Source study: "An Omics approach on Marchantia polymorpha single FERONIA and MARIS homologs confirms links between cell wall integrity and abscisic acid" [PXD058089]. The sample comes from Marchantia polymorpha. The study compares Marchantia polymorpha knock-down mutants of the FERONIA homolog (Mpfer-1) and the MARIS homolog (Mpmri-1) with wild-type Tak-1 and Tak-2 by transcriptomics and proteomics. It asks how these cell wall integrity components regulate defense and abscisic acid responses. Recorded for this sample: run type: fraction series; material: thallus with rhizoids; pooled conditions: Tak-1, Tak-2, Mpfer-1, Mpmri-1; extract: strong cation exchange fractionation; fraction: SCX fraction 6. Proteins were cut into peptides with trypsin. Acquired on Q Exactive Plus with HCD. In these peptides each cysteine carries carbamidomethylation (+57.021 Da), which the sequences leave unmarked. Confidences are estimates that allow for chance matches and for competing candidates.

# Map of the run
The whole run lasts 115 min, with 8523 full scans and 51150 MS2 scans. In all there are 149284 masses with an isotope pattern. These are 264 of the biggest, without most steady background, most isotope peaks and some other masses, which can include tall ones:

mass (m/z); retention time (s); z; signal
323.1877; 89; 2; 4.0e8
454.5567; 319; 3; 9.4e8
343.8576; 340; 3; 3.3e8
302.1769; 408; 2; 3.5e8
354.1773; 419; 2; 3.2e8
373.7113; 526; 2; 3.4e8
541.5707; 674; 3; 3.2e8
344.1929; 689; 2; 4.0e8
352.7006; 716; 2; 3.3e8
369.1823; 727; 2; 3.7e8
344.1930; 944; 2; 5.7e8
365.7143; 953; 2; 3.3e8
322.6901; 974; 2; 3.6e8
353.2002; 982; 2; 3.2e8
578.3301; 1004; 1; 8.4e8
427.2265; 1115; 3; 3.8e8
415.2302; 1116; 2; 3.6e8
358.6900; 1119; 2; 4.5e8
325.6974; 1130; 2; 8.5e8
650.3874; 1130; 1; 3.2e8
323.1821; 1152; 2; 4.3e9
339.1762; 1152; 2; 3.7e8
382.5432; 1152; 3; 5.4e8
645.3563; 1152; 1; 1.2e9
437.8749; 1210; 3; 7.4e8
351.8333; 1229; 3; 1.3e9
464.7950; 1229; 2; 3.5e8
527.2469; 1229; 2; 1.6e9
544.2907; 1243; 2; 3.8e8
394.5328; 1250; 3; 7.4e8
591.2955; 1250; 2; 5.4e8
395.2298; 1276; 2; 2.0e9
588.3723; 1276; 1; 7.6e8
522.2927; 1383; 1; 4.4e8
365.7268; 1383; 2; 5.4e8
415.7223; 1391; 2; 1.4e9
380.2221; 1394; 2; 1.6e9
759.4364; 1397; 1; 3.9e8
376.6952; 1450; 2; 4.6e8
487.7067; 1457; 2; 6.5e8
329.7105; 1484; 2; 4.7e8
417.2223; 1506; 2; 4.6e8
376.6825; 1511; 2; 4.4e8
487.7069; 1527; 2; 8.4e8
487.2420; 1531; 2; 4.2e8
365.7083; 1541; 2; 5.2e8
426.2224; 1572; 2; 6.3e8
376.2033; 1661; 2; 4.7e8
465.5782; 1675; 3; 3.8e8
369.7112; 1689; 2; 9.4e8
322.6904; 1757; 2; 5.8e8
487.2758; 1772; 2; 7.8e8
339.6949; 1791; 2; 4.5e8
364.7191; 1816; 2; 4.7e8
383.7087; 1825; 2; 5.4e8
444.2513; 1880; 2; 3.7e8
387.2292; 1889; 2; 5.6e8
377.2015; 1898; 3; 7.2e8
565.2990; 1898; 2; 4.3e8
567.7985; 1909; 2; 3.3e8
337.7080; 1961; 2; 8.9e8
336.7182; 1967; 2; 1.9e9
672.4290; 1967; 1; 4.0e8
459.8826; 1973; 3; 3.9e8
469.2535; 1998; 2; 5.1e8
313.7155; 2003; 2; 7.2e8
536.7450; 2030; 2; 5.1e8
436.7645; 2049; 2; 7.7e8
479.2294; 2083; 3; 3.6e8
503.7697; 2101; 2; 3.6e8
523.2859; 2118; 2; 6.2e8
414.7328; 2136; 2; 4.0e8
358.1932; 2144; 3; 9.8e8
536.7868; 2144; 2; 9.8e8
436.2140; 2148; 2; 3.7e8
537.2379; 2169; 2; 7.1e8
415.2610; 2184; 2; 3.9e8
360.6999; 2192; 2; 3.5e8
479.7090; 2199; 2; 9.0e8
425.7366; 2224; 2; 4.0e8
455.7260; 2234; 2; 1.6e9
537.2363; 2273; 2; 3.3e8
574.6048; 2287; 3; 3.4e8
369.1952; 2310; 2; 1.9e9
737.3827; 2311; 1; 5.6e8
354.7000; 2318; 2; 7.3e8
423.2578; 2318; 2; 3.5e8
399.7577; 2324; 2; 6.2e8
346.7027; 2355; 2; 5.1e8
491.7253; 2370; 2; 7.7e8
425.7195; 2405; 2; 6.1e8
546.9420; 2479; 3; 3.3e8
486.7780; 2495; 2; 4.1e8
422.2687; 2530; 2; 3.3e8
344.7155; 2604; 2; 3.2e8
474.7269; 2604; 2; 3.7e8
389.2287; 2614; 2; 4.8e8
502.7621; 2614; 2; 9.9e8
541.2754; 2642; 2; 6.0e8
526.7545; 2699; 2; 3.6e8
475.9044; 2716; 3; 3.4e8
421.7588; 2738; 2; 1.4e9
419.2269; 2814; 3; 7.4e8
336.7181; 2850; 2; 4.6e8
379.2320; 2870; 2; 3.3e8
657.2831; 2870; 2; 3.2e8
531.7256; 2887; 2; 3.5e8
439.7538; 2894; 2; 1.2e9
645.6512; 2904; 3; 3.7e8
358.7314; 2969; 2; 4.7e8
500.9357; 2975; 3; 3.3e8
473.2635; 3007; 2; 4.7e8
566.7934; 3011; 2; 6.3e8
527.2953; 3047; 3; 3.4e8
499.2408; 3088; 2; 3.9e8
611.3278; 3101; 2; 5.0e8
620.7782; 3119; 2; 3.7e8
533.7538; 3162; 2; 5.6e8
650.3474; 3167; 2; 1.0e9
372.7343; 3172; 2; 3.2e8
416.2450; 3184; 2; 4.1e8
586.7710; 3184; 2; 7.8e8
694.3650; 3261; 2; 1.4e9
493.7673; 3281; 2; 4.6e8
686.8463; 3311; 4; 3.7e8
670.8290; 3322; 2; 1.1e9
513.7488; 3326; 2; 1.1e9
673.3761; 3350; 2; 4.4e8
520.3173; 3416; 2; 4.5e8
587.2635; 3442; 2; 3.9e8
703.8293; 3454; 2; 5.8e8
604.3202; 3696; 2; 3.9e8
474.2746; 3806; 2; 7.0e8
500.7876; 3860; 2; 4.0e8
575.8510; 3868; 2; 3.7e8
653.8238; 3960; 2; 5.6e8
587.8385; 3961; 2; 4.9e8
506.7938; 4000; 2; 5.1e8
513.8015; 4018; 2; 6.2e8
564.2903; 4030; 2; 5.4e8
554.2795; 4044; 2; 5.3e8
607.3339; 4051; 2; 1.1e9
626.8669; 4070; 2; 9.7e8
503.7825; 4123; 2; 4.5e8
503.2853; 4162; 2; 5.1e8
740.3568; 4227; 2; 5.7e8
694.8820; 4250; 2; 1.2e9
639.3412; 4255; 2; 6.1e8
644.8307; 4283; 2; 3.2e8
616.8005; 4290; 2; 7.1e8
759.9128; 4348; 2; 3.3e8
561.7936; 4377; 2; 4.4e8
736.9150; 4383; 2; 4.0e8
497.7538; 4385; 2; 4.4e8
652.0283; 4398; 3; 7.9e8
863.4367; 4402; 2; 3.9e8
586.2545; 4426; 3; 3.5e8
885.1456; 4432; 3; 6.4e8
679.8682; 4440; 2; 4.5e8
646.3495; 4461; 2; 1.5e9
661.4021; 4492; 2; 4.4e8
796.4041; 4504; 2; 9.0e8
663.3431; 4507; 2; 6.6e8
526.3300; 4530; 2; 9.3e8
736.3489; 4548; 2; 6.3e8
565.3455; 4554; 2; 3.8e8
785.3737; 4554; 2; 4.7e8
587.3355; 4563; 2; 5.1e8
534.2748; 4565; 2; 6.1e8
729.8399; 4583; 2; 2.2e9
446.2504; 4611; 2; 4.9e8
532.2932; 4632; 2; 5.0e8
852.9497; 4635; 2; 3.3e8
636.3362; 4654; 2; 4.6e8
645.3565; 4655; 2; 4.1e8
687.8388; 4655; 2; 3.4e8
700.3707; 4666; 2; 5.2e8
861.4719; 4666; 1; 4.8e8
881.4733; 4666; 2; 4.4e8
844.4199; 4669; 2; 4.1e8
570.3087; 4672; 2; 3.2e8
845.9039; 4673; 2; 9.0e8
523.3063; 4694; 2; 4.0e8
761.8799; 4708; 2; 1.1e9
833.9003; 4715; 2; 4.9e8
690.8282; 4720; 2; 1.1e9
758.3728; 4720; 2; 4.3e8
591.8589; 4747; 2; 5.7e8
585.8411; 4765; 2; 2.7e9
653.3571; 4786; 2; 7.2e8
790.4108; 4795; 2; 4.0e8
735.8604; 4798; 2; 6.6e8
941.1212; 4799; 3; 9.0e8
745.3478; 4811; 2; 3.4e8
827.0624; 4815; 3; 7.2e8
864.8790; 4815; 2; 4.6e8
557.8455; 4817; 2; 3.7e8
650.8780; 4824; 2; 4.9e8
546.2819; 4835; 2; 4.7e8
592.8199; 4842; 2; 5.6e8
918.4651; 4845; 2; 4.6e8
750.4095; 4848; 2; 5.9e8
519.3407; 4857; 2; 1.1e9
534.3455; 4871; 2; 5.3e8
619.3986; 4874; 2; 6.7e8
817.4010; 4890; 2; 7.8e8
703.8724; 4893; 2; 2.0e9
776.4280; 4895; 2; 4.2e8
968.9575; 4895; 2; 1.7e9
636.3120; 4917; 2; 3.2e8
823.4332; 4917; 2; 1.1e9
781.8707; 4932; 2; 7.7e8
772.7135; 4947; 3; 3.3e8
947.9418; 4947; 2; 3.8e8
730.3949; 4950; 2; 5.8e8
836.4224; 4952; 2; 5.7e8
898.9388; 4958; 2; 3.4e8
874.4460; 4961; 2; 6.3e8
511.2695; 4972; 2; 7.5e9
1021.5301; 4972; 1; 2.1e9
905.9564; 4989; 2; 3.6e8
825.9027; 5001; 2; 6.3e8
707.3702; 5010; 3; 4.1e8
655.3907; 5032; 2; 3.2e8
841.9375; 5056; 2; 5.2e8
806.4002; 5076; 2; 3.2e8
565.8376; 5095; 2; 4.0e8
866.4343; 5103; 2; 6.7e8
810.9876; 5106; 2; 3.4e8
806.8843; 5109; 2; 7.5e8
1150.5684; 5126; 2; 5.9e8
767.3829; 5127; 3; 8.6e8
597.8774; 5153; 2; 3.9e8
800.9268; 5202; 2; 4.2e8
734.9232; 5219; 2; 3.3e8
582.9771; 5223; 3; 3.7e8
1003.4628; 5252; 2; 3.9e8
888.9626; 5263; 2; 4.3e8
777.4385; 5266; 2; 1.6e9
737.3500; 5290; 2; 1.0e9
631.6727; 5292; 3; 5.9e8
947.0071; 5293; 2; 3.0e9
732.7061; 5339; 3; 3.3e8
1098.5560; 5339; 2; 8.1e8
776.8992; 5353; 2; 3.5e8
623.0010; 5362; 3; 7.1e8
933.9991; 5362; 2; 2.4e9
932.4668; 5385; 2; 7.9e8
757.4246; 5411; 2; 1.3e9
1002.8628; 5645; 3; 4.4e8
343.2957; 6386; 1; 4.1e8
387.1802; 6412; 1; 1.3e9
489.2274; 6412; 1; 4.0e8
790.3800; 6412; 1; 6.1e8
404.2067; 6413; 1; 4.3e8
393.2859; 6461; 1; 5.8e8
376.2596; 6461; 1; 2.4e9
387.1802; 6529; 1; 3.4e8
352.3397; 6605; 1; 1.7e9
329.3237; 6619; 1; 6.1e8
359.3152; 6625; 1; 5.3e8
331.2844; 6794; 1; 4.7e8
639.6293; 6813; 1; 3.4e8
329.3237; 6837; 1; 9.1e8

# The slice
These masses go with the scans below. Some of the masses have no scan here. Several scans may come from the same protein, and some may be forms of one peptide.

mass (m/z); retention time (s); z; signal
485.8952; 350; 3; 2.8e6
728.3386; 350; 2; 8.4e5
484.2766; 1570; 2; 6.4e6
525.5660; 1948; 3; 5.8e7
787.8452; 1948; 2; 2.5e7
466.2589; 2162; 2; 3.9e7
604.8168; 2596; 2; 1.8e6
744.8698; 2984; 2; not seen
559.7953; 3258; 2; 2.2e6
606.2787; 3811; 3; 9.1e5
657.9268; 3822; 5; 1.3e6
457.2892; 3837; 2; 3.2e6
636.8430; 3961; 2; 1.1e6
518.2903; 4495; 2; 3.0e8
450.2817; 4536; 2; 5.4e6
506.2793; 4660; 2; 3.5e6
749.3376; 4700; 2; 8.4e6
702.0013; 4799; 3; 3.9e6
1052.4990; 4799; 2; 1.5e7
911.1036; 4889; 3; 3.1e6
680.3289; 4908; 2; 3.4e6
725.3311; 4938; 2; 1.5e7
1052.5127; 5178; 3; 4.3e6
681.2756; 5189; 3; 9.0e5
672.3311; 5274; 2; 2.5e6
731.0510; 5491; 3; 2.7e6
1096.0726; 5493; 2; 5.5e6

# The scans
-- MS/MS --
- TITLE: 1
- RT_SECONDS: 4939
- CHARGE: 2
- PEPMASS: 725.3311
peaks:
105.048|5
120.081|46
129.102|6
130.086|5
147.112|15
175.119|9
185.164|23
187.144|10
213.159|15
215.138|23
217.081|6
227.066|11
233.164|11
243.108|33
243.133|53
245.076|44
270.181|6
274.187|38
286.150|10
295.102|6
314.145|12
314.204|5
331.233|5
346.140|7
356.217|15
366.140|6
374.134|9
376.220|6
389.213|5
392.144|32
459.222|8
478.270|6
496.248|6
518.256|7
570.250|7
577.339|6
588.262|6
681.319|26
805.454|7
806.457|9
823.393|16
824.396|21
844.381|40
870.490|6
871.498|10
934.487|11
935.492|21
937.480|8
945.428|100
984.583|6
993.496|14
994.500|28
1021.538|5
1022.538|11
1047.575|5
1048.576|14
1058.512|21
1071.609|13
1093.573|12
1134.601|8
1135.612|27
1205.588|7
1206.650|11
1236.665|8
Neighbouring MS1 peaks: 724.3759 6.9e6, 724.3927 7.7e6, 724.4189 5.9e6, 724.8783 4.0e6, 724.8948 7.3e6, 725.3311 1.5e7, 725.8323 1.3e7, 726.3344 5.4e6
What each peak is: 175.119 (y1), 274.187 (y2), 389.213 (y3), 518.256 (y4), 681.319 (y5), 844.381 (y6), 945.428 (y7), 1058.512 (y8), 1205.588 (y9), 245.076 (b2), 392.144 (b3), 227.066 (b2-H2O), 374.134 (b3-H2O), 588.262 (b5-H2O), 217.081 (a2), 187.144 (int. IT-CO), 215.138 (int. IT), 120.081 (immonium F)
Peptide call: EDFITYYEDVR, probability 0.99
Source protein: Uncharacterized protein (Mp_4g01960, A0AAF6B5C8)

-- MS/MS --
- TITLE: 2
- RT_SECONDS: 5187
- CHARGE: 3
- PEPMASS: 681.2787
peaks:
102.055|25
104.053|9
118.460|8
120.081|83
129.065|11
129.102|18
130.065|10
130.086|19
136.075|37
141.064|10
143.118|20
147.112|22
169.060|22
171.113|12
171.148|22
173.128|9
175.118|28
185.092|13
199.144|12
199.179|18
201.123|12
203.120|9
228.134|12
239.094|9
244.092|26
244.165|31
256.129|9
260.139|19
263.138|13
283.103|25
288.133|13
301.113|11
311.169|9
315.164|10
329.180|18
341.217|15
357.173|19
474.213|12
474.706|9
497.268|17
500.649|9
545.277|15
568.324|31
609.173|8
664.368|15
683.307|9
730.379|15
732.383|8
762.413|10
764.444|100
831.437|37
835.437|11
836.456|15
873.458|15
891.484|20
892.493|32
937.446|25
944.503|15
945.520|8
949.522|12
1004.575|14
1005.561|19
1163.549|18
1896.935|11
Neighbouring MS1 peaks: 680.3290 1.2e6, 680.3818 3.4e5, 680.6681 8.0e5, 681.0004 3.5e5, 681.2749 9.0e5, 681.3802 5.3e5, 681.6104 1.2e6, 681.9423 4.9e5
What each peak is: no assignments
Peptide call: unidentified

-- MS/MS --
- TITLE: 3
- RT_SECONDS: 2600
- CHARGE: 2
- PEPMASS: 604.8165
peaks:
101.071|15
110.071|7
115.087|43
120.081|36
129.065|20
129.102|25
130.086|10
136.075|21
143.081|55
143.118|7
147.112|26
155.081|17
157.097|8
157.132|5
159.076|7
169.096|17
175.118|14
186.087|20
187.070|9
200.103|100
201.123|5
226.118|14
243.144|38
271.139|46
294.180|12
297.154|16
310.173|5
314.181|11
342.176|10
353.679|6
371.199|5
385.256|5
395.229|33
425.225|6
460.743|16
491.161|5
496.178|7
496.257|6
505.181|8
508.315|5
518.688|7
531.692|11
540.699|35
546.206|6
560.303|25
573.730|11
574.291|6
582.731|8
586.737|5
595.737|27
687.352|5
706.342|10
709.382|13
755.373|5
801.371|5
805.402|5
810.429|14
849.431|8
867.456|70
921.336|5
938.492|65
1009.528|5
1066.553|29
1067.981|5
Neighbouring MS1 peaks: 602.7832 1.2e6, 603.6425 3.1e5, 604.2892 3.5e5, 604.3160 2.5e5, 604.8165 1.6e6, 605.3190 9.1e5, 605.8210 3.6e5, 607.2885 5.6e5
What each peak is: 147.112 (y1), 294.180 (y2), 395.229 (y3), 508.315 (y4), 709.382 (y6), 810.429 (y7), 867.456 (y8), 938.492 (y9), 1009.528 (y10), 1066.553 (y11), 143.081 (b2), 200.103 (b3), 271.139 (b4), 342.176 (b5), 129.102 (y1-H2O), 130.086 (y1-NH3), 425.225 (y8-H2O²⁺), 460.743 (y9-H2O²⁺), 115.087 (a2), 243.144 (a4), 314.181 (a5), 101.071 (int. AG-CO), 129.065 (int. AG), 159.076 (int. GT), 201.123 (int. SI), 120.081 (immonium F)
Peptide call: AAGAAGTNSITFK, probability 0.99
Source protein: Dirigent protein (AXG93_406s1090, A0A176VCQ5)

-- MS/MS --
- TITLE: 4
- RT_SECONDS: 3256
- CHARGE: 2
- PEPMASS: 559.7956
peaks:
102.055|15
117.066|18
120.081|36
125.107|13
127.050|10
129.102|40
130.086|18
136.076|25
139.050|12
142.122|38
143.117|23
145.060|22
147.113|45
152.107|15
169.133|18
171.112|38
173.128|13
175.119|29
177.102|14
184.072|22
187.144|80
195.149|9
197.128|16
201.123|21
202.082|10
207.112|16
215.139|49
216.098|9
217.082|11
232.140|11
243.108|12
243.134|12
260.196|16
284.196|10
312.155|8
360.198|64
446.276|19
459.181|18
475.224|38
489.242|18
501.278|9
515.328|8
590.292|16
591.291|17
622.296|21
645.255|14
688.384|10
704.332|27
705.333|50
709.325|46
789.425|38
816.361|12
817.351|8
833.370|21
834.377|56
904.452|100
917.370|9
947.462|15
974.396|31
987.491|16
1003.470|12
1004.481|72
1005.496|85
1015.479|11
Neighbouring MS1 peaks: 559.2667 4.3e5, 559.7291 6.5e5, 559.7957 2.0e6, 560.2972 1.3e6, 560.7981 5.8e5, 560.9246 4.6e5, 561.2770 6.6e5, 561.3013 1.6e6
What each peak is: 147.113 (y1), 260.196 (y2), 446.276 (y3), 789.425 (y6), 904.452 (y7), 1005.496 (y8), 215.139 (b2), 129.102 (y1-H2O), 130.086 (y1-NH3), 987.491 (y8-H2O), 197.128 (b2-H2O), 312.155 (b3-H2O), 187.144 (a2), 459.181 (int. DTNQ)
Peptide call: LTDTNQWIK, probability 0.99
Source protein: Protease Do-like PDZ domain-containing protein (Mp_5g11110, A0AAF6BH62)

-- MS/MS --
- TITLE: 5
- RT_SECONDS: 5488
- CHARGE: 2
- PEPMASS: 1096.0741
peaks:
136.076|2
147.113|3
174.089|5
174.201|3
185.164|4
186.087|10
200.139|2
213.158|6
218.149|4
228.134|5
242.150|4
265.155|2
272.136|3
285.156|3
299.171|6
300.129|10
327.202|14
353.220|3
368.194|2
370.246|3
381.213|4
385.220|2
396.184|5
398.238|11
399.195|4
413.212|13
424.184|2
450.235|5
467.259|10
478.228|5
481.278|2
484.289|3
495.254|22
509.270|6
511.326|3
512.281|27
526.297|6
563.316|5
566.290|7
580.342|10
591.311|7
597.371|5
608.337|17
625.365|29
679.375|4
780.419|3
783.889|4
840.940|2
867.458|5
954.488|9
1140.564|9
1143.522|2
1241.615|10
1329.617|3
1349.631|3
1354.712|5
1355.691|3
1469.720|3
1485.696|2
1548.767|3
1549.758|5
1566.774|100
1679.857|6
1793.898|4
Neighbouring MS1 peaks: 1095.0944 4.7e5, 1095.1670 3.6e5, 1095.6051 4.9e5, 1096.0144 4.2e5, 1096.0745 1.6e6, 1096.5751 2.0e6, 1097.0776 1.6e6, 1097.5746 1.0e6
What each peak is: 147.113 (y1), 218.149 (y2), 381.213 (y3), 495.254 (y4), 566.290 (y5), 679.375 (y6), 780.419 (y7), 867.458 (y8), 954.488 (y9), 1140.564 (y10), 1241.615 (y11), 1469.720 (y13), 1566.774 (y14), 783.889 (y14²⁺), 1679.857 (y15), 1793.898 (y16), 213.158 (b2), 327.202 (b3), 398.238 (b4), 512.281 (b5), 625.365 (b6), 200.139 (y2-H2O), 478.228 (y4-NH3), 1548.767 (y14-H2O), 1549.758 (y14-NH3), 608.337 (b6-NH3), 185.164 (a2), 370.246 (a4), 484.289 (a5), 597.371 (a6), 186.087 (int. NA), 228.134 (int. LN), 299.171 (int. LNA), 300.129 (int. NAN), 413.212 (int. LNAN), 136.076 (immonium Y)
Peptide call: VLNANIPDLTWSSTLANYAK, probability 0.99
Source protein: SCP domain-containing protein (AXG93_406s1220, A0A176VBE3)

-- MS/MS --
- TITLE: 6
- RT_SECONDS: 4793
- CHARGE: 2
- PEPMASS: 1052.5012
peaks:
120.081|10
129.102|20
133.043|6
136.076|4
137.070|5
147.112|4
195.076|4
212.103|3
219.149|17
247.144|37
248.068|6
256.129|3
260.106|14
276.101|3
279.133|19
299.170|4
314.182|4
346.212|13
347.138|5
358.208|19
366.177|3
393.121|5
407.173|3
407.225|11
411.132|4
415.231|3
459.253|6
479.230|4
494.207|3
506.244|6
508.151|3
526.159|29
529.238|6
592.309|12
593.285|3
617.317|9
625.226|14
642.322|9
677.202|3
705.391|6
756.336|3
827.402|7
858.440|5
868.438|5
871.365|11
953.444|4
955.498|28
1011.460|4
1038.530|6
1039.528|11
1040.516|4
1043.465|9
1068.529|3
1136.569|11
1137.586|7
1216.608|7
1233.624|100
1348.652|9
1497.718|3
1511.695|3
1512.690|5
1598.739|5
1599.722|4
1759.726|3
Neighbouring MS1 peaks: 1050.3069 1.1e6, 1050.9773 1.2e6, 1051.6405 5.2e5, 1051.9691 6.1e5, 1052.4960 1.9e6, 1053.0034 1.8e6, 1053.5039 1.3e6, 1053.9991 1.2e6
What each peak is: 279.133 (y2), 407.225 (y3), 592.309 (y5), 705.391 (y6), 1039.528 (y9), 1136.569 (y10), 1233.624 (y11), 617.317 (y11²⁺), 1348.652 (y12), 1511.695 (y13), 1598.739 (y14), 247.144 (b2), 346.212 (b3), 506.244 (b4), 756.336 (b6), 871.365 (b7), 1512.690 (b13), 1216.608 (y11-NH3), 953.444 (b17-NH3²⁺), 219.149 (a2), 248.068 (int. CS), 260.106 (int. VC), 299.170 (int. IGQ), 314.182 (int. GQK), 347.138 (int. VCS), 366.177 (int. PPGN), 393.121 (int. CSY-H2O), 411.132 (int. CSY), 526.159 (int. CSYD), 529.238 (int. PPGNY), 642.322 (int. PPGNYI), 120.081 (immonium F), 133.043 (immonium C(cam)), 136.076 (immonium Y)
Peptide call: FVVCSYDPPGNYIGQKPY, probability 0.99
Source protein: SCP domain-containing protein (AXG93_406s1220, A0A176VBE3)

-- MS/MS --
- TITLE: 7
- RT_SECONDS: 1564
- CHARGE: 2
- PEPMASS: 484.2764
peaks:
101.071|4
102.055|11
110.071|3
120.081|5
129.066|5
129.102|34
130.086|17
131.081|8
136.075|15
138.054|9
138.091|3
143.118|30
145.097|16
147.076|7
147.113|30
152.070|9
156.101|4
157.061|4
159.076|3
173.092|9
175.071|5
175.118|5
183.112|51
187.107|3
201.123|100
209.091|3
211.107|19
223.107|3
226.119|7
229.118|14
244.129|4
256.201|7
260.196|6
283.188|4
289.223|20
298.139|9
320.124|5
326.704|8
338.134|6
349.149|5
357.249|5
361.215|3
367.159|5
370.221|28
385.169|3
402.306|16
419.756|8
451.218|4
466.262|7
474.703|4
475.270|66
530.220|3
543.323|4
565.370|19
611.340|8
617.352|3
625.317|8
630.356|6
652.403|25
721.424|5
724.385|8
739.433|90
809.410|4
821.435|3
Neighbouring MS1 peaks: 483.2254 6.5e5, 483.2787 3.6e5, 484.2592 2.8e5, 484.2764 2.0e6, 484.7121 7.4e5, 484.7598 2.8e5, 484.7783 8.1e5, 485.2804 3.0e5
What each peak is: no assignments
Peptide call: not identified

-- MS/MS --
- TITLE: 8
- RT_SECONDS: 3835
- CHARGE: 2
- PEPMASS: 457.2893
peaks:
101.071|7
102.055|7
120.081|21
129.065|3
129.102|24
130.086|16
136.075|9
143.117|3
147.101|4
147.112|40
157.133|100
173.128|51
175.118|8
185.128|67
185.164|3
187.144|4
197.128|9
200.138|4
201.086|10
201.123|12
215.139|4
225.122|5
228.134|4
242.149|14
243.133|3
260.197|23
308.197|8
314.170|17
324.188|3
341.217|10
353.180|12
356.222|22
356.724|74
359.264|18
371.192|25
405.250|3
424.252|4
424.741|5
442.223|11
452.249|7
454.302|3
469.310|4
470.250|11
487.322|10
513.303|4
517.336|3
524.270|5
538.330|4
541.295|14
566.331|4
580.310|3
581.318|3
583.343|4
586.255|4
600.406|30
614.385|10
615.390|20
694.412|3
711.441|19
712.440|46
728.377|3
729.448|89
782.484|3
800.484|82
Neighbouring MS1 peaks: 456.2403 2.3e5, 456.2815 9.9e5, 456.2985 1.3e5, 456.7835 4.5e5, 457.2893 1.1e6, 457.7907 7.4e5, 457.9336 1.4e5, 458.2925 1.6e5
What each peak is: 147.112 (y1), 260.197 (y2), 359.264 (y3), 487.322 (y4), 600.406 (y5), 729.448 (y6), 800.484 (y7), 185.128 (b2), 314.170 (b3), 129.102 (y1-H2O), 130.086 (y1-NH3), 469.310 (y4-H2O), 711.441 (y6-H2O), 356.222 (y6-H2O²⁺), 157.133 (a2), 200.138 (int. QV-CO), 201.086 (int. AE), 215.139 (int. EL-CO), 225.122 (int. EL-H2O), 228.134 (int. QV), 242.149 (int. LQ), 243.133 (int. EL), 341.217 (int. LQV), 353.180 (int. ELQ-H2O), 371.192 (int. ELQ), 454.302 (int. LQVL), 101.071 (immonium Q), 102.055 (immonium E)
Peptide call: LAELQVLK, probability 0.99
Source protein: Protease Do-like PDZ domain-containing protein (Mp_5g11110, A0AAF6BH62)

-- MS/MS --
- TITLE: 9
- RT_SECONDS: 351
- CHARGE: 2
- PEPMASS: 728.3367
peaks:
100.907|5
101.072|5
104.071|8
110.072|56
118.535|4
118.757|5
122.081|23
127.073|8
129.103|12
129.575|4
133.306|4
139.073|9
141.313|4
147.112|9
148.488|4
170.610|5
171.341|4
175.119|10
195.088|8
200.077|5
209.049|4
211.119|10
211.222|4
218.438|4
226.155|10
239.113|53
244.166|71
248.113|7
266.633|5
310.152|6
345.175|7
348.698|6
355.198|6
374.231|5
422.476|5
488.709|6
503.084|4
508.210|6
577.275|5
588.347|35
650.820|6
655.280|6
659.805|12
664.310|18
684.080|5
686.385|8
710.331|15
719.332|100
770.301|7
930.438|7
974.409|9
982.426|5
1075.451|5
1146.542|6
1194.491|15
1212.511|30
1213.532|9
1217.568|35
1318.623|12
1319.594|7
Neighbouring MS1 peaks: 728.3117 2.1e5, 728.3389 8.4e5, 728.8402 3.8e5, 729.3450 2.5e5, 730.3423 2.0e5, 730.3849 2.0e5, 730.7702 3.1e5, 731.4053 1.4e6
What each peak is: 147.112 (y1), 244.166 (y2), 686.385 (y6), 930.438 (y8), 1146.542 (y10), 1217.568 (y11), 1318.623 (y12), 659.805 (y12²⁺), 239.113 (b2), 310.152 (b3), 655.280 (b6), 770.301 (b7), 1212.511 (b11), 129.103 (y1-H2O), 226.155 (y2-H2O), 355.198 (y3-H2O), 508.210 (b5-H2O), 1194.491 (b11-H2O), 211.119 (a2), 719.332 (precursor-H2O²⁺), 110.072 (immonium H)
Peptide call: HTATDEDKNAEPK, probability 0.99
Source protein: Methyltransferase type 11 domain-containing protein (AXG93_3415s1110, A0A176WG25)

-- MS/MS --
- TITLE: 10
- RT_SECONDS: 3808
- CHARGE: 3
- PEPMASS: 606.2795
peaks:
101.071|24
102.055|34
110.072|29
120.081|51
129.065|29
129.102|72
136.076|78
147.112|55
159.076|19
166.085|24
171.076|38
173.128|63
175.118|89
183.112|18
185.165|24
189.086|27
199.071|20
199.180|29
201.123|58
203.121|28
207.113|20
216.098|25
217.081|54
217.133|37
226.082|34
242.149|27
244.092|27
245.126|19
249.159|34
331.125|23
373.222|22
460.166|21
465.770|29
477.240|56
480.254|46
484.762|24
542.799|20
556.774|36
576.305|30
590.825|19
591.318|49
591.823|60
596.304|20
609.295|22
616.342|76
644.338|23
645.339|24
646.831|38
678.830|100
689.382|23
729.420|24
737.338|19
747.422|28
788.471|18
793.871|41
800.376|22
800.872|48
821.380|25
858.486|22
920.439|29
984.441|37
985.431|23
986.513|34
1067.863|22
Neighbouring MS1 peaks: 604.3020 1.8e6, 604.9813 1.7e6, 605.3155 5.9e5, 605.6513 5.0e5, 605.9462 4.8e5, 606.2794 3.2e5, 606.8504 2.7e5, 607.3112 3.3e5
What each peak is: 175.118 (y1), 480.254 (y4), 609.295 (y5), 984.441 (y8), 556.774 (y9²⁺), 678.830 (y11²⁺), 800.376 (y13²⁺), 217.081 (b2), 331.125 (b3), 460.166 (b4), 821.380 (y7-CH4SO), 920.439 (y8-CH4SO), 646.831 (y11-CH4SO²⁺), 199.071 (b2-H2O), 189.086 (a2), 373.222 (int. PFK), 102.055 (immonium E), 120.081 (immonium F), 800.872 (y13²⁺+i)
Peptide call: TDNEPFKVEM(+15.99)EGFTR at M+1, probability 0.99
Source protein: Beta-galactosidase (Mp_4g01390, A0AAF6B559)

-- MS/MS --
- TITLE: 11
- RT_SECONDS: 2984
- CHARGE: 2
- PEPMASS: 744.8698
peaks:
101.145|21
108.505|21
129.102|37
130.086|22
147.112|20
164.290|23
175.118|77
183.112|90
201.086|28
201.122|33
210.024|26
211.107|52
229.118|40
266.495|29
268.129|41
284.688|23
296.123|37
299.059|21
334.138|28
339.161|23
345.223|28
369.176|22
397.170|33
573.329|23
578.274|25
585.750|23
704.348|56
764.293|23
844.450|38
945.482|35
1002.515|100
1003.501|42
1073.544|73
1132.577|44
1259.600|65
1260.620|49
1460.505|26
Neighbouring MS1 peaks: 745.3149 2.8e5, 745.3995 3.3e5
What each peak is: no assignments
Peptide call: not identified

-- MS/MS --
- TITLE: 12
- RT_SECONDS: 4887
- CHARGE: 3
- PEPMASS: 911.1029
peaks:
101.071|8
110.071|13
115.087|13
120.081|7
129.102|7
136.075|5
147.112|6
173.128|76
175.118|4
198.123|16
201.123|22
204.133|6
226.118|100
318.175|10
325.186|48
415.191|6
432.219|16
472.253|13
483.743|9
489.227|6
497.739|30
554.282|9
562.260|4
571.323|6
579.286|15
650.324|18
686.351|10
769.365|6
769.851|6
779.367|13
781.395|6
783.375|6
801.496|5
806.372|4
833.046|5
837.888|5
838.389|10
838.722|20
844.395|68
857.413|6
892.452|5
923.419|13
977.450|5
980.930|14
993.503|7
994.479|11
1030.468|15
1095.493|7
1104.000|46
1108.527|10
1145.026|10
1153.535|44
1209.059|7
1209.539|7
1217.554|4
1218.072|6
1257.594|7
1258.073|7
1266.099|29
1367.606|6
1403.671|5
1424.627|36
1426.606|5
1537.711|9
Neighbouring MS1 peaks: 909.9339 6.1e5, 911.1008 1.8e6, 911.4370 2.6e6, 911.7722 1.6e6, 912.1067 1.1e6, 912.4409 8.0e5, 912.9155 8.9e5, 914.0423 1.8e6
What each peak is: 147.112 (y1), 204.133 (y2), 318.175 (y3), 432.219 (y4), 579.286 (y5), 650.324 (y6), 779.367 (y7), 892.452 (y8), 993.503 (y9), 1108.527 (y10), 1367.606 (y13), 1424.627 (y14), 1537.711 (y15), 769.365 (y15²⁺), 837.888 (y16²⁺), 923.419 (y18²⁺), 980.930 (y19²⁺), 1030.468 (y20²⁺), 1104.000 (y21²⁺), 1153.535 (y22²⁺), 1217.554 (y23²⁺), 1266.099 (y24²⁺), 844.395 (y24³⁺), 201.123 (b2), 129.102 (y1-H2O), 415.191 (y4-NH3), 562.260 (y5-NH3), 1095.493 (y21-NH3²⁺), 1145.026 (y22-NH3²⁺), 1209.059 (y23-NH3²⁺), 173.128 (a2), 198.123 (int. PQ-CO), 226.118 (int. PQ), 325.186 (int. VPQ), 472.253 (int. PQVF), 571.323 (int. PQVFV), 686.351 (int. PQVFVD), 101.071 (immonium Q), 110.071 (immonium H), 120.081 (immonium F), 838.389 (y16²⁺+i)
Peptide call: TVPQVFVDGNHIGGSDDTLEAFNNGK, probability 0.99
Source protein: Glutaredoxin domain-containing protein (Mp_3g15880, A0AAF6B197)

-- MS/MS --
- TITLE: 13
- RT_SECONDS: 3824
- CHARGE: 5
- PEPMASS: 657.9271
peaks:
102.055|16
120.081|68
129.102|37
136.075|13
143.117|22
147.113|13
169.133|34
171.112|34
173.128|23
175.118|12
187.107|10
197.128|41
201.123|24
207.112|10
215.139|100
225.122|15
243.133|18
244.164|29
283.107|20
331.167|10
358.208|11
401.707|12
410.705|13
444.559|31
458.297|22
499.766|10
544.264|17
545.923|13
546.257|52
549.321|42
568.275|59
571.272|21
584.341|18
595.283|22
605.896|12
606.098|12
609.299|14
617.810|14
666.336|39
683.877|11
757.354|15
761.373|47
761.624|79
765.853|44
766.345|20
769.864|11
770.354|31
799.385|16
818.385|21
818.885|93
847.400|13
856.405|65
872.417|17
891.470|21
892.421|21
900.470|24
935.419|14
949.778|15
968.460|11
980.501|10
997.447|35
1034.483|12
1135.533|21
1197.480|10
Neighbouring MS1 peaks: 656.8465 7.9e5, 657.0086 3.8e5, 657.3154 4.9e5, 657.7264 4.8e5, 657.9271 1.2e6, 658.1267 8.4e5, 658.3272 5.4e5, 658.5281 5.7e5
What each peak is: no assignments
Peptide call: none found

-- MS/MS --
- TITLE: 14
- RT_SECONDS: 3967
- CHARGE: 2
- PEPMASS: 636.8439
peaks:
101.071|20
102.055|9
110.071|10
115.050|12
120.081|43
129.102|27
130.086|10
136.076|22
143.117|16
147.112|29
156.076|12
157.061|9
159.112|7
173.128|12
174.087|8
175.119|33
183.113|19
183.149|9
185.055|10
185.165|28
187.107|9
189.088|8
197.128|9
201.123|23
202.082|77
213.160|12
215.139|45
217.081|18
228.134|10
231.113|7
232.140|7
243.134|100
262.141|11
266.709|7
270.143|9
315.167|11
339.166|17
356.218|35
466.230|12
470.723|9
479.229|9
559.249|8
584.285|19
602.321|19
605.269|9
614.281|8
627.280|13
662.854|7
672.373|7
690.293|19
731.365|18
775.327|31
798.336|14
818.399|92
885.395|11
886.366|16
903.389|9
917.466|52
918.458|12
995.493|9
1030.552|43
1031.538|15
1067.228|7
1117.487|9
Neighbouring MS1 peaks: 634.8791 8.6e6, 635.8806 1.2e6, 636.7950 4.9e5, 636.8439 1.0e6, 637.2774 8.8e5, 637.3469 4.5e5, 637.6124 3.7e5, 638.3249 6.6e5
What each peak is: 175.119 (y1), 602.321 (y5), 731.365 (y6), 818.399 (y7), 917.466 (y8), 1030.552 (y9), 243.134 (b2), 356.218 (b3), 215.139 (a2), 101.071 (immonium Q), 102.055 (immonium E)
Peptide call: LELVSEGQLER, probability 0.99
Source protein: SCP domain-containing protein (AXG93_406s1220, A0A176VBE3)
Further peaks fit a co-eluting peptide: SNLSEFDDVQGHDGFDK/3 at m/z 637.28, with 147.112 (y1), 202.082 (b2), 262.141 (y2), 315.167 (b3), 466.230 (y4), 903.389 (y8), 1117.487 (y10)

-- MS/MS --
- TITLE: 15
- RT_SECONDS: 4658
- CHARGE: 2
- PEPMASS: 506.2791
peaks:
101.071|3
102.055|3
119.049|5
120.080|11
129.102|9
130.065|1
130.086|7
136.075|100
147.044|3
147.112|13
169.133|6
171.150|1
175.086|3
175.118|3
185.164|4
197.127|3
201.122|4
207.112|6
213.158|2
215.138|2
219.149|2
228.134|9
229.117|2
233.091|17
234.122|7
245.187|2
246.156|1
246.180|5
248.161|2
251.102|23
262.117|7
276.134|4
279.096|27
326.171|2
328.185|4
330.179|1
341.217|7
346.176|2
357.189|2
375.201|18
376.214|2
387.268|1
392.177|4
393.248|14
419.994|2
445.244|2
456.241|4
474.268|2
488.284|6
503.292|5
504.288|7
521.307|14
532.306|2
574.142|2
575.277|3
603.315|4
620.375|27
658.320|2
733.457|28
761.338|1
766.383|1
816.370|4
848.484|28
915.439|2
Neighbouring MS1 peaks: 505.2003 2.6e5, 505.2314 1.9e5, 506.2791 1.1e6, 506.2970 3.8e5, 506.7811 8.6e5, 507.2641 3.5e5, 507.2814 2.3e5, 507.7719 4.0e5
What each peak is: 147.112 (y1), 246.180 (y2), 393.248 (y3), 521.307 (y4), 620.375 (y5), 733.457 (y6), 848.484 (y7), 279.096 (b2), 392.177 (b3), 129.102 (y1-H2O), 130.086 (y1-NH3), 503.292 (y4-H2O), 251.102 (a2), 185.164 (int. IV-CO), 201.122 (int. DI-CO), 213.158 (int. IV), 228.134 (int. VQ), 229.117 (int. DI), 276.134 (int. QF), 328.185 (int. DIV), 341.217 (int. IVQ), 375.201 (int. VQF), 456.241 (int. DIVQ), 474.268 (int. VQFV), 488.284 (int. IVQF), 101.071 (immonium Q), 120.080 (immonium F), 136.075 (immonium Y)
Peptide call: YDIVQFVK, probability 0.99
Source protein: Beta-galactosidase (Mp_4g01390, A0AAF6B559)

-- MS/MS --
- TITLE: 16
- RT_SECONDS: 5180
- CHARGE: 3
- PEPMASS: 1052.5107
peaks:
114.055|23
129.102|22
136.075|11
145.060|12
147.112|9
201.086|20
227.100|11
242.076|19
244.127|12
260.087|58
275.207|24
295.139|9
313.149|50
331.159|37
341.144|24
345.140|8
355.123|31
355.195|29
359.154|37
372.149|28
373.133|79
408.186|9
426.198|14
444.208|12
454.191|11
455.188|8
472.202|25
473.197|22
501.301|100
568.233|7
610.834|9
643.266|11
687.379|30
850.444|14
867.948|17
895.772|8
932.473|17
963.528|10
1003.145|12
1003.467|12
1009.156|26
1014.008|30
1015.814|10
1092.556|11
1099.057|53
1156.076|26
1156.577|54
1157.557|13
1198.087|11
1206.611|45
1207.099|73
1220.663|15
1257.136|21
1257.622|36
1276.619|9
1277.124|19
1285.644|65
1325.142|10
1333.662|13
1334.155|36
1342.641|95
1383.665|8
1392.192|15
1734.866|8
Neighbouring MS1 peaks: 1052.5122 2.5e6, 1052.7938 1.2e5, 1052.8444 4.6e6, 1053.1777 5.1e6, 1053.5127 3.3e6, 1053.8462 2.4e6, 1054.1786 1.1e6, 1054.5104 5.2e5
What each peak is: no assignments
Peptide call: not identified

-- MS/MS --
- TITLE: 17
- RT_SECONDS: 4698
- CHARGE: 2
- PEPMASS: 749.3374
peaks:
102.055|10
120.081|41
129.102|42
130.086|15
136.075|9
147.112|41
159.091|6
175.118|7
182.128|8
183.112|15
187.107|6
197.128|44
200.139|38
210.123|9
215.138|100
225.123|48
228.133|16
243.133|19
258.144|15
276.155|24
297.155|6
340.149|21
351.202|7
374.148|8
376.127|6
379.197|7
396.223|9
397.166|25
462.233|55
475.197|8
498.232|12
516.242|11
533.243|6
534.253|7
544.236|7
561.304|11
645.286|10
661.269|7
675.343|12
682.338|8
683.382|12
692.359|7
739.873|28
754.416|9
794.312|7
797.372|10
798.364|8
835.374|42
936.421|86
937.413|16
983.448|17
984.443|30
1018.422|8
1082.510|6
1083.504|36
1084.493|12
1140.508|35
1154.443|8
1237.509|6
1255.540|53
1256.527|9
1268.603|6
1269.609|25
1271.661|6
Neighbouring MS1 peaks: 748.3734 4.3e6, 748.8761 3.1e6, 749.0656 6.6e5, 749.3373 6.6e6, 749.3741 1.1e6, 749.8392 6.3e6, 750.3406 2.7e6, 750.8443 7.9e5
What each peak is: 147.112 (y1), 276.155 (y2), 462.233 (y3), 561.304 (y4), 675.343 (y5), 835.374 (y6), 936.421 (y7), 1140.508 (y9), 1255.540 (y10), 243.133 (b2), 129.102 (y1-H2O), 130.086 (y1-NH3), 258.144 (y2-H2O), 533.243 (y8-H2O²⁺), 225.123 (b2-H2O), 340.149 (b3-H2O), 397.166 (b4-H2O), 544.236 (b5-H2O), 645.286 (b6-H2O), 1018.422 (b9-H2O), 102.055 (a1), 215.138 (a2), 374.148 (int. CNV), 376.127 (int. TCN), 475.197 (int. TCNV), 120.081 (immonium F), 159.091 (immonium W)
Peptide call: ELDGFTCNVWEK, probability 0.99
Source protein: Uncharacterized protein (Mp_4g01960, A0AAF6B5C8)

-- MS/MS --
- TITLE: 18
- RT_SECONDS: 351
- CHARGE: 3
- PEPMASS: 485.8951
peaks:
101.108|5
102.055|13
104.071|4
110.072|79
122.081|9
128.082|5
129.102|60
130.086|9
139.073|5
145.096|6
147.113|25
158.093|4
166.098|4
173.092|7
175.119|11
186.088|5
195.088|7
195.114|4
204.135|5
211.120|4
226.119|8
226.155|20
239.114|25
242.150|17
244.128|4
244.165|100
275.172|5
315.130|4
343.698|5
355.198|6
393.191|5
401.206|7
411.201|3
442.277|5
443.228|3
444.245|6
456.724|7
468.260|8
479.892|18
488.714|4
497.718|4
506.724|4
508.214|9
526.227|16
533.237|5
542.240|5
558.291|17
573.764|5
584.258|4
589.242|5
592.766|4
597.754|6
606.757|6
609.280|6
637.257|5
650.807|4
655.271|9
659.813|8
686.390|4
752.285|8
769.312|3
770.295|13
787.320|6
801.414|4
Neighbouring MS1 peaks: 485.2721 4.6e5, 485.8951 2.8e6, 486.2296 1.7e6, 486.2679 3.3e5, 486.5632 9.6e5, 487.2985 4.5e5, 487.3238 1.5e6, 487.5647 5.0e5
Same neutral mass as scan 9, at another charge and at about the same time. Recurring here: scan 9's b2, b6, b7, y1, y2, y6 and y12²⁺.
What each peak is: 147.113 (y1), 244.165 (y2), 444.245 (y4), 558.291 (y5), 686.390 (y6), 343.698 (y6²⁺), 801.414 (y7), 401.206 (y7²⁺), 573.764 (y10²⁺), 609.280 (y11²⁺), 659.813 (y12²⁺), 239.114 (b2), 411.201 (b4), 526.227 (b5), 655.271 (b6), 770.295 (b7), 506.724 (b9²⁺), 542.240 (b10²⁺), 606.757 (b11²⁺), 129.102 (y1-H2O), 130.086 (y1-NH3), 226.155 (y2-H2O), 355.198 (y3-H2O), 456.724 (y8-H2O²⁺), 650.807 (y12-H2O²⁺), 393.191 (b4-H2O), 508.214 (b5-H2O), 637.257 (b6-H2O), 752.285 (b7-H2O), 497.718 (b9-H2O²⁺), 533.237 (b10-H2O²⁺), 597.754 (b11-H2O²⁺), 211.120 (a2), 479.892 (precursor-H2O³⁺), 145.096 (int. TA-CO), 158.093 (int. NA-CO), 173.092 (int. TA), 186.088 (int. NA), 244.128 (int. DK), 315.130 (int. NAE), 443.228 (int. KNAE), 101.108 (immonium K), 102.055 (immonium E), 110.072 (immonium H)
Peptide call: HTATDEDKNAEPK, probability 0.99
Source protein: Methyltransferase type 11 domain-containing protein (AXG93_3415s1110, A0A176WG25)

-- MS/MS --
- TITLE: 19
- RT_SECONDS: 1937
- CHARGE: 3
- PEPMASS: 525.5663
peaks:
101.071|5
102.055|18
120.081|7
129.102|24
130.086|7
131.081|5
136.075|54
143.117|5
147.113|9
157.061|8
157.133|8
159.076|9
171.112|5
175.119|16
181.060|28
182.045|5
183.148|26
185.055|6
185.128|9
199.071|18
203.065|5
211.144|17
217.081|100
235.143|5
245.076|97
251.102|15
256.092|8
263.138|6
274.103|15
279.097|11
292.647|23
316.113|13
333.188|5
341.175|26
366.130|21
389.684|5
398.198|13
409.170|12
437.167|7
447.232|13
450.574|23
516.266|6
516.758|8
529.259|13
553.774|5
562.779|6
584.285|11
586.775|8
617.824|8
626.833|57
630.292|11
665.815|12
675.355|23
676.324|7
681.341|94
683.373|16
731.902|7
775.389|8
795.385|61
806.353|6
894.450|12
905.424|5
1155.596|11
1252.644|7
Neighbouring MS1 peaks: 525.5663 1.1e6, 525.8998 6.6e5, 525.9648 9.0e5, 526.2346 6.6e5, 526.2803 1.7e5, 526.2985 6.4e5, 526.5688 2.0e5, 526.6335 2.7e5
What each peak is: 175.119 (y1), 333.188 (y3), 447.232 (y4), 584.285 (y5), 292.647 (y5²⁺), 681.341 (y6), 341.175 (y6²⁺), 795.385 (y7), 398.198 (y7²⁺), 894.450 (y8), 529.259 (y9²⁺), 586.775 (y10²⁺), 630.292 (y11²⁺), 665.815 (y12²⁺), 245.076 (b2), 316.113 (b3), 389.684 (y7-NH3²⁺), 217.081 (a2), 131.081 (int. AS-CO), 159.076 (int. AS), 185.055 (int. SD-H2O), 203.065 (int. SD), 235.143 (int. YV-CO), 251.102 (int. DY-CO), 256.092 (int. ASD-H2O), 263.138 (int. YV), 274.103 (int. ASD), 279.097 (int. DY), 366.130 (int. SDY), 437.167 (int. ASDY), 102.055 (immonium E), 136.075 (immonium Y)
Peptide call: DEASDYVNPHNSAR, probability 0.99
Source protein: SCP domain-containing protein (AXG93_406s1220, A0A176VBE3)

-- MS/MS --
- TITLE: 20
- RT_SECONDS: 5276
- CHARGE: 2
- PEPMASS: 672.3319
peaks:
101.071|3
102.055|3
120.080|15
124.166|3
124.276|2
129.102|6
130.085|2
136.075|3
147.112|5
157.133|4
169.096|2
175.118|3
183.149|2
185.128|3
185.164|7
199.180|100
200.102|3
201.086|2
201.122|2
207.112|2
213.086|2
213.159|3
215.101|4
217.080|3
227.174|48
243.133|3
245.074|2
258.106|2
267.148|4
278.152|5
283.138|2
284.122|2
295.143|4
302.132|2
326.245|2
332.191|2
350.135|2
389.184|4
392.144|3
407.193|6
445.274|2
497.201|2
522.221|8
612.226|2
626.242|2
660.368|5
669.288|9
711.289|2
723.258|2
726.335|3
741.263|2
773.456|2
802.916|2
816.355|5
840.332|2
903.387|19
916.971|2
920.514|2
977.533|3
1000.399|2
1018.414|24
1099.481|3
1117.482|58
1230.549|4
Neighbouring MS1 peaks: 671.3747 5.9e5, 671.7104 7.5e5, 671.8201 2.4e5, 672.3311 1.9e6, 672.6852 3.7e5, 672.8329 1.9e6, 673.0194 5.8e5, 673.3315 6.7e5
What each peak is: 147.112 (y1), 278.152 (y2), 407.193 (y3), 522.221 (y4), 669.288 (y5), 816.355 (y6), 903.387 (y7), 1018.414 (y8), 1117.482 (y9), 227.174 (b2), 326.245 (b3), 129.102 (y1-H2O), 130.085 (y1-NH3), 389.184 (y3-H2O), 1000.399 (y8-H2O), 1099.481 (y9-H2O), 199.180 (a2), 185.164 (int. IV-CO), 213.159 (int. IV), 215.101 (int. VD), 217.080 (int. DE-CO), 245.074 (int. DE), 267.148 (int. FF-CO), 284.122 (int. VDS-H2O), 295.143 (int. FF), 302.132 (int. VDS), 350.135 (int. DSF), 392.144 (int. FDE), 497.201 (int. DSFF), 102.055 (immonium E), 120.080 (immonium F)
Peptide call: IIVDSFFDEMK, probability 0.99
Source protein: SGNH hydrolase-type esterase domain-containing protein (AXG93_1163s1030, A0A176VW76)
Further peaks fit a co-eluting peptide: QEPANSVLEAGFLSQLGQK/3 at m/z 672.68, with 258.106 (b2), 332.191 (y3), 445.274 (y4), 660.368 (y6), 726.335 (b7), 920.514 (y8), 977.533 (y9)

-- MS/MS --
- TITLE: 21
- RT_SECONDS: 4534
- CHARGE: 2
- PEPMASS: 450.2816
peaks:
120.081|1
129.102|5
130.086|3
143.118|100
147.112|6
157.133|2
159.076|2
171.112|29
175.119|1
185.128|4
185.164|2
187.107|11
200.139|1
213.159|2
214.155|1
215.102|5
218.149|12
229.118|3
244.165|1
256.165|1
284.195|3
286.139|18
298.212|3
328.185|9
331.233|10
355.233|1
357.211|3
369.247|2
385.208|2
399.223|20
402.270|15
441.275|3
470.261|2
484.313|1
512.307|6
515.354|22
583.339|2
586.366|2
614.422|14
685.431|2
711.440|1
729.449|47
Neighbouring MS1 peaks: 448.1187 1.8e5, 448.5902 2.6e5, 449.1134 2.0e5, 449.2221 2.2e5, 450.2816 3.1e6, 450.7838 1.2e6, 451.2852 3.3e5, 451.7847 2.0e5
What each peak is: 147.112 (y1), 218.149 (y2), 331.233 (y3), 402.270 (y4), 515.354 (y5), 614.422 (y6), 729.449 (y7), 171.112 (b2), 286.139 (b3), 385.208 (b4), 129.102 (y1-H2O), 130.086 (y1-NH3), 200.139 (y2-H2O), 711.440 (y7-H2O), 143.118 (a2), 357.211 (a4), 441.275 (precursor-H2O²⁺), 157.133 (int. IA-CO), 185.128 (int. IA), 185.164 (int. VI-CO), 187.107 (int. DV-CO), 213.159 (int. VI), 215.102 (int. DV), 229.118 (int. LD), 256.165 (int. ALA), 284.195 (int. VIA), 298.212 (int. IAL), 328.185 (int. LDV), 369.247 (int. IALA), 399.223 (int. DVIA)
Peptide call: GLDVIALAK, probability 0.99
Source protein: Peroxidase (AXG93_1130s1730, A0A176VG79)

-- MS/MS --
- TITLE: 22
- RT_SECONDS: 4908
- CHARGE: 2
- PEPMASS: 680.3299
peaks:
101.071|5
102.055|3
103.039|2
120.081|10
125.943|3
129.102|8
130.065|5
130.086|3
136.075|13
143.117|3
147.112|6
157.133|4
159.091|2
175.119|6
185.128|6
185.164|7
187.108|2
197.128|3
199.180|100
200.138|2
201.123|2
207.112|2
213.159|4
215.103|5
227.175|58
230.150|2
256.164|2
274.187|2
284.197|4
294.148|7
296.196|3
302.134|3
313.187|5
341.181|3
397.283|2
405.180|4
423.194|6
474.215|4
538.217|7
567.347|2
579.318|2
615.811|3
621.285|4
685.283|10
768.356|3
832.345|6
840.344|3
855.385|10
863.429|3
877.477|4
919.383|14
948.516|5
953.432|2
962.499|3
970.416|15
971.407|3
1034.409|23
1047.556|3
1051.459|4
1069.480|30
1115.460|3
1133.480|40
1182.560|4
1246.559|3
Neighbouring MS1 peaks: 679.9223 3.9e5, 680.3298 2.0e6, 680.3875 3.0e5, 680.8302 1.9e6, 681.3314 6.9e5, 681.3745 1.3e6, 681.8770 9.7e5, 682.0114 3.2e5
Against scan 20, this peptide measures about 16.00 Da heavier. Recurring here: scan 20's b2 and y1. Moved by the same mass: that scan's y2 to 294.148, y3 to 423.194, y4 to 538.217, y5 to 685.283, y6 to 832.345.
What each peak is: 147.112 (y1), 294.148 (y2), 423.194 (y3), 538.217 (y4), 685.283 (y5), 832.345 (y6), 919.383 (y7), 1034.409 (y8), 1133.480 (y9), 1246.559 (y10), 227.175 (b2), 129.102 (y1-H2O), 130.086 (y1-NH3), 230.150 (y2-CH4SO), 405.180 (y3-H2O), 474.215 (y4-CH4SO), 621.285 (y5-CH4SO), 768.356 (y6-CH4SO), 855.385 (y7-CH4SO), 970.416 (y8-CH4SO), 1069.480 (y9-CH4SO), 1115.460 (y9-H2O), 1182.560 (y10-CH4SO), 199.180 (a2), 185.164 (int. IV-CO), 187.108 (int. VD-CO), 213.159 (int. IV), 215.103 (int. VD), 302.134 (int. VDS), 102.055 (immonium E), 120.081 (immonium F)
Peptide call: IIVDSFFDEM(+15.99)K, probability 0.99
Source protein: SGNH hydrolase-type esterase domain-containing protein (AXG93_1163s1030, A0A176VW76)

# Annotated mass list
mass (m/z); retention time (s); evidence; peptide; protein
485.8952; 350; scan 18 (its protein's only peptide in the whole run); HTATDEDKNAEPK; Methyltransferase type 11 domain-containing protein (A0A176WG25) (rests on one peptide)
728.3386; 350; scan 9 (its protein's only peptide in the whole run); HTATDEDKNAEPK; Methyltransferase type 11 domain-containing protein (A0A176WG25) (rests on one peptide)
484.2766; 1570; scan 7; no label; -
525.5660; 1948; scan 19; DEASDYVNPHNSAR; SCP domain-containing protein (A0A176VBE3)
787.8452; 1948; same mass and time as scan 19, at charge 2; DEASDYVNPHNSAR; SCP domain-containing protein (A0A176VBE3)
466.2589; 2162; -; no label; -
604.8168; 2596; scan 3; AAGAAGTNSITFK; Dirigent protein (A0A176VCQ5)
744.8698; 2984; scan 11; no label; -
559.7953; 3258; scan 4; LTDTNQWIK; Protease Do-like PDZ domain-containing protein (A0AAF6BH62)
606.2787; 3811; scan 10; TDNEPFKVEM(+15.99)EGFTR at M+1; Beta-galactosidase (A0AAF6B559)
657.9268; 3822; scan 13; no label; -
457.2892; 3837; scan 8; LAELQVLK; Protease Do-like PDZ domain-containing protein (A0AAF6BH62)
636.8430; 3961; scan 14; LELVSEGQLER; SCP domain-containing protein (A0A176VBE3)
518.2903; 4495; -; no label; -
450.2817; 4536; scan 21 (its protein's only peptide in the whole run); GLDVIALAK; Peroxidase (A0A176VG79) (rests on one peptide)
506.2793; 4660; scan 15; YDIVQFVK; Beta-galactosidase (A0AAF6B559)
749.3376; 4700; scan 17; ELDGFTCNVWEK; Uncharacterized protein (A0AAF6B5C8)
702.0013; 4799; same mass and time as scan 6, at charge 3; FVVCSYDPPGNYIGQKPY; SCP domain-containing protein (A0A176VBE3)
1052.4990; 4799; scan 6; FVVCSYDPPGNYIGQKPY; SCP domain-containing protein (A0A176VBE3)
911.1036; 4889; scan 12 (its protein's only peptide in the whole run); TVPQVFVDGNHIGGSDDTLEAFNNGK; Glutaredoxin domain-containing protein (A0AAF6B197) (rests on one peptide)
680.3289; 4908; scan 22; IIVDSFFDEM(+15.99)K; SGNH hydrolase-type esterase domain-containing protein (A0A176VW76)
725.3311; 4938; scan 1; EDFITYYEDVR; Uncharacterized protein (A0AAF6B5C8)
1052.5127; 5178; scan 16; no label; -
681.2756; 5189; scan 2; no label; -
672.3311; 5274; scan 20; IIVDSFFDEMK; SGNH hydrolase-type esterase domain-containing protein (A0A176VW76)
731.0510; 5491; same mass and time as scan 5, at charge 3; VLNANIPDLTWSSTLANYAK; SCP domain-containing protein (A0A176VBE3)
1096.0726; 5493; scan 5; VLNANIPDLTWSSTLANYAK; SCP domain-containing protein (A0A176VBE3)

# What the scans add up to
- Scans 1 and 17: 2 peptides of Uncharacterized protein (Mp_4g01960, A0AAF6B5C8). These scans cover residues 178-200 of its 278 residues.
- Scans 4 and 8: 2 peptides of Protease Do-like PDZ domain-containing protein (Mp_5g11110, A0AAF6BH62). These scans cover residues 412-420 and 562-569 of its 667 residues.
- Scans 5, 6, 14 and 19: 4 peptides of SCP domain-containing protein (AXG93_406s1220, A0A176VBE3). These scans cover residues 38-48, 63-76, 78-97 and 184-201 of its 201 residues.
- Scans 10 and 15: 2 peptides of Beta-galactosidase (Mp_4g01390, A0AAF6B559). These scans cover residues 96-103 and 143-157 of its 859 residues.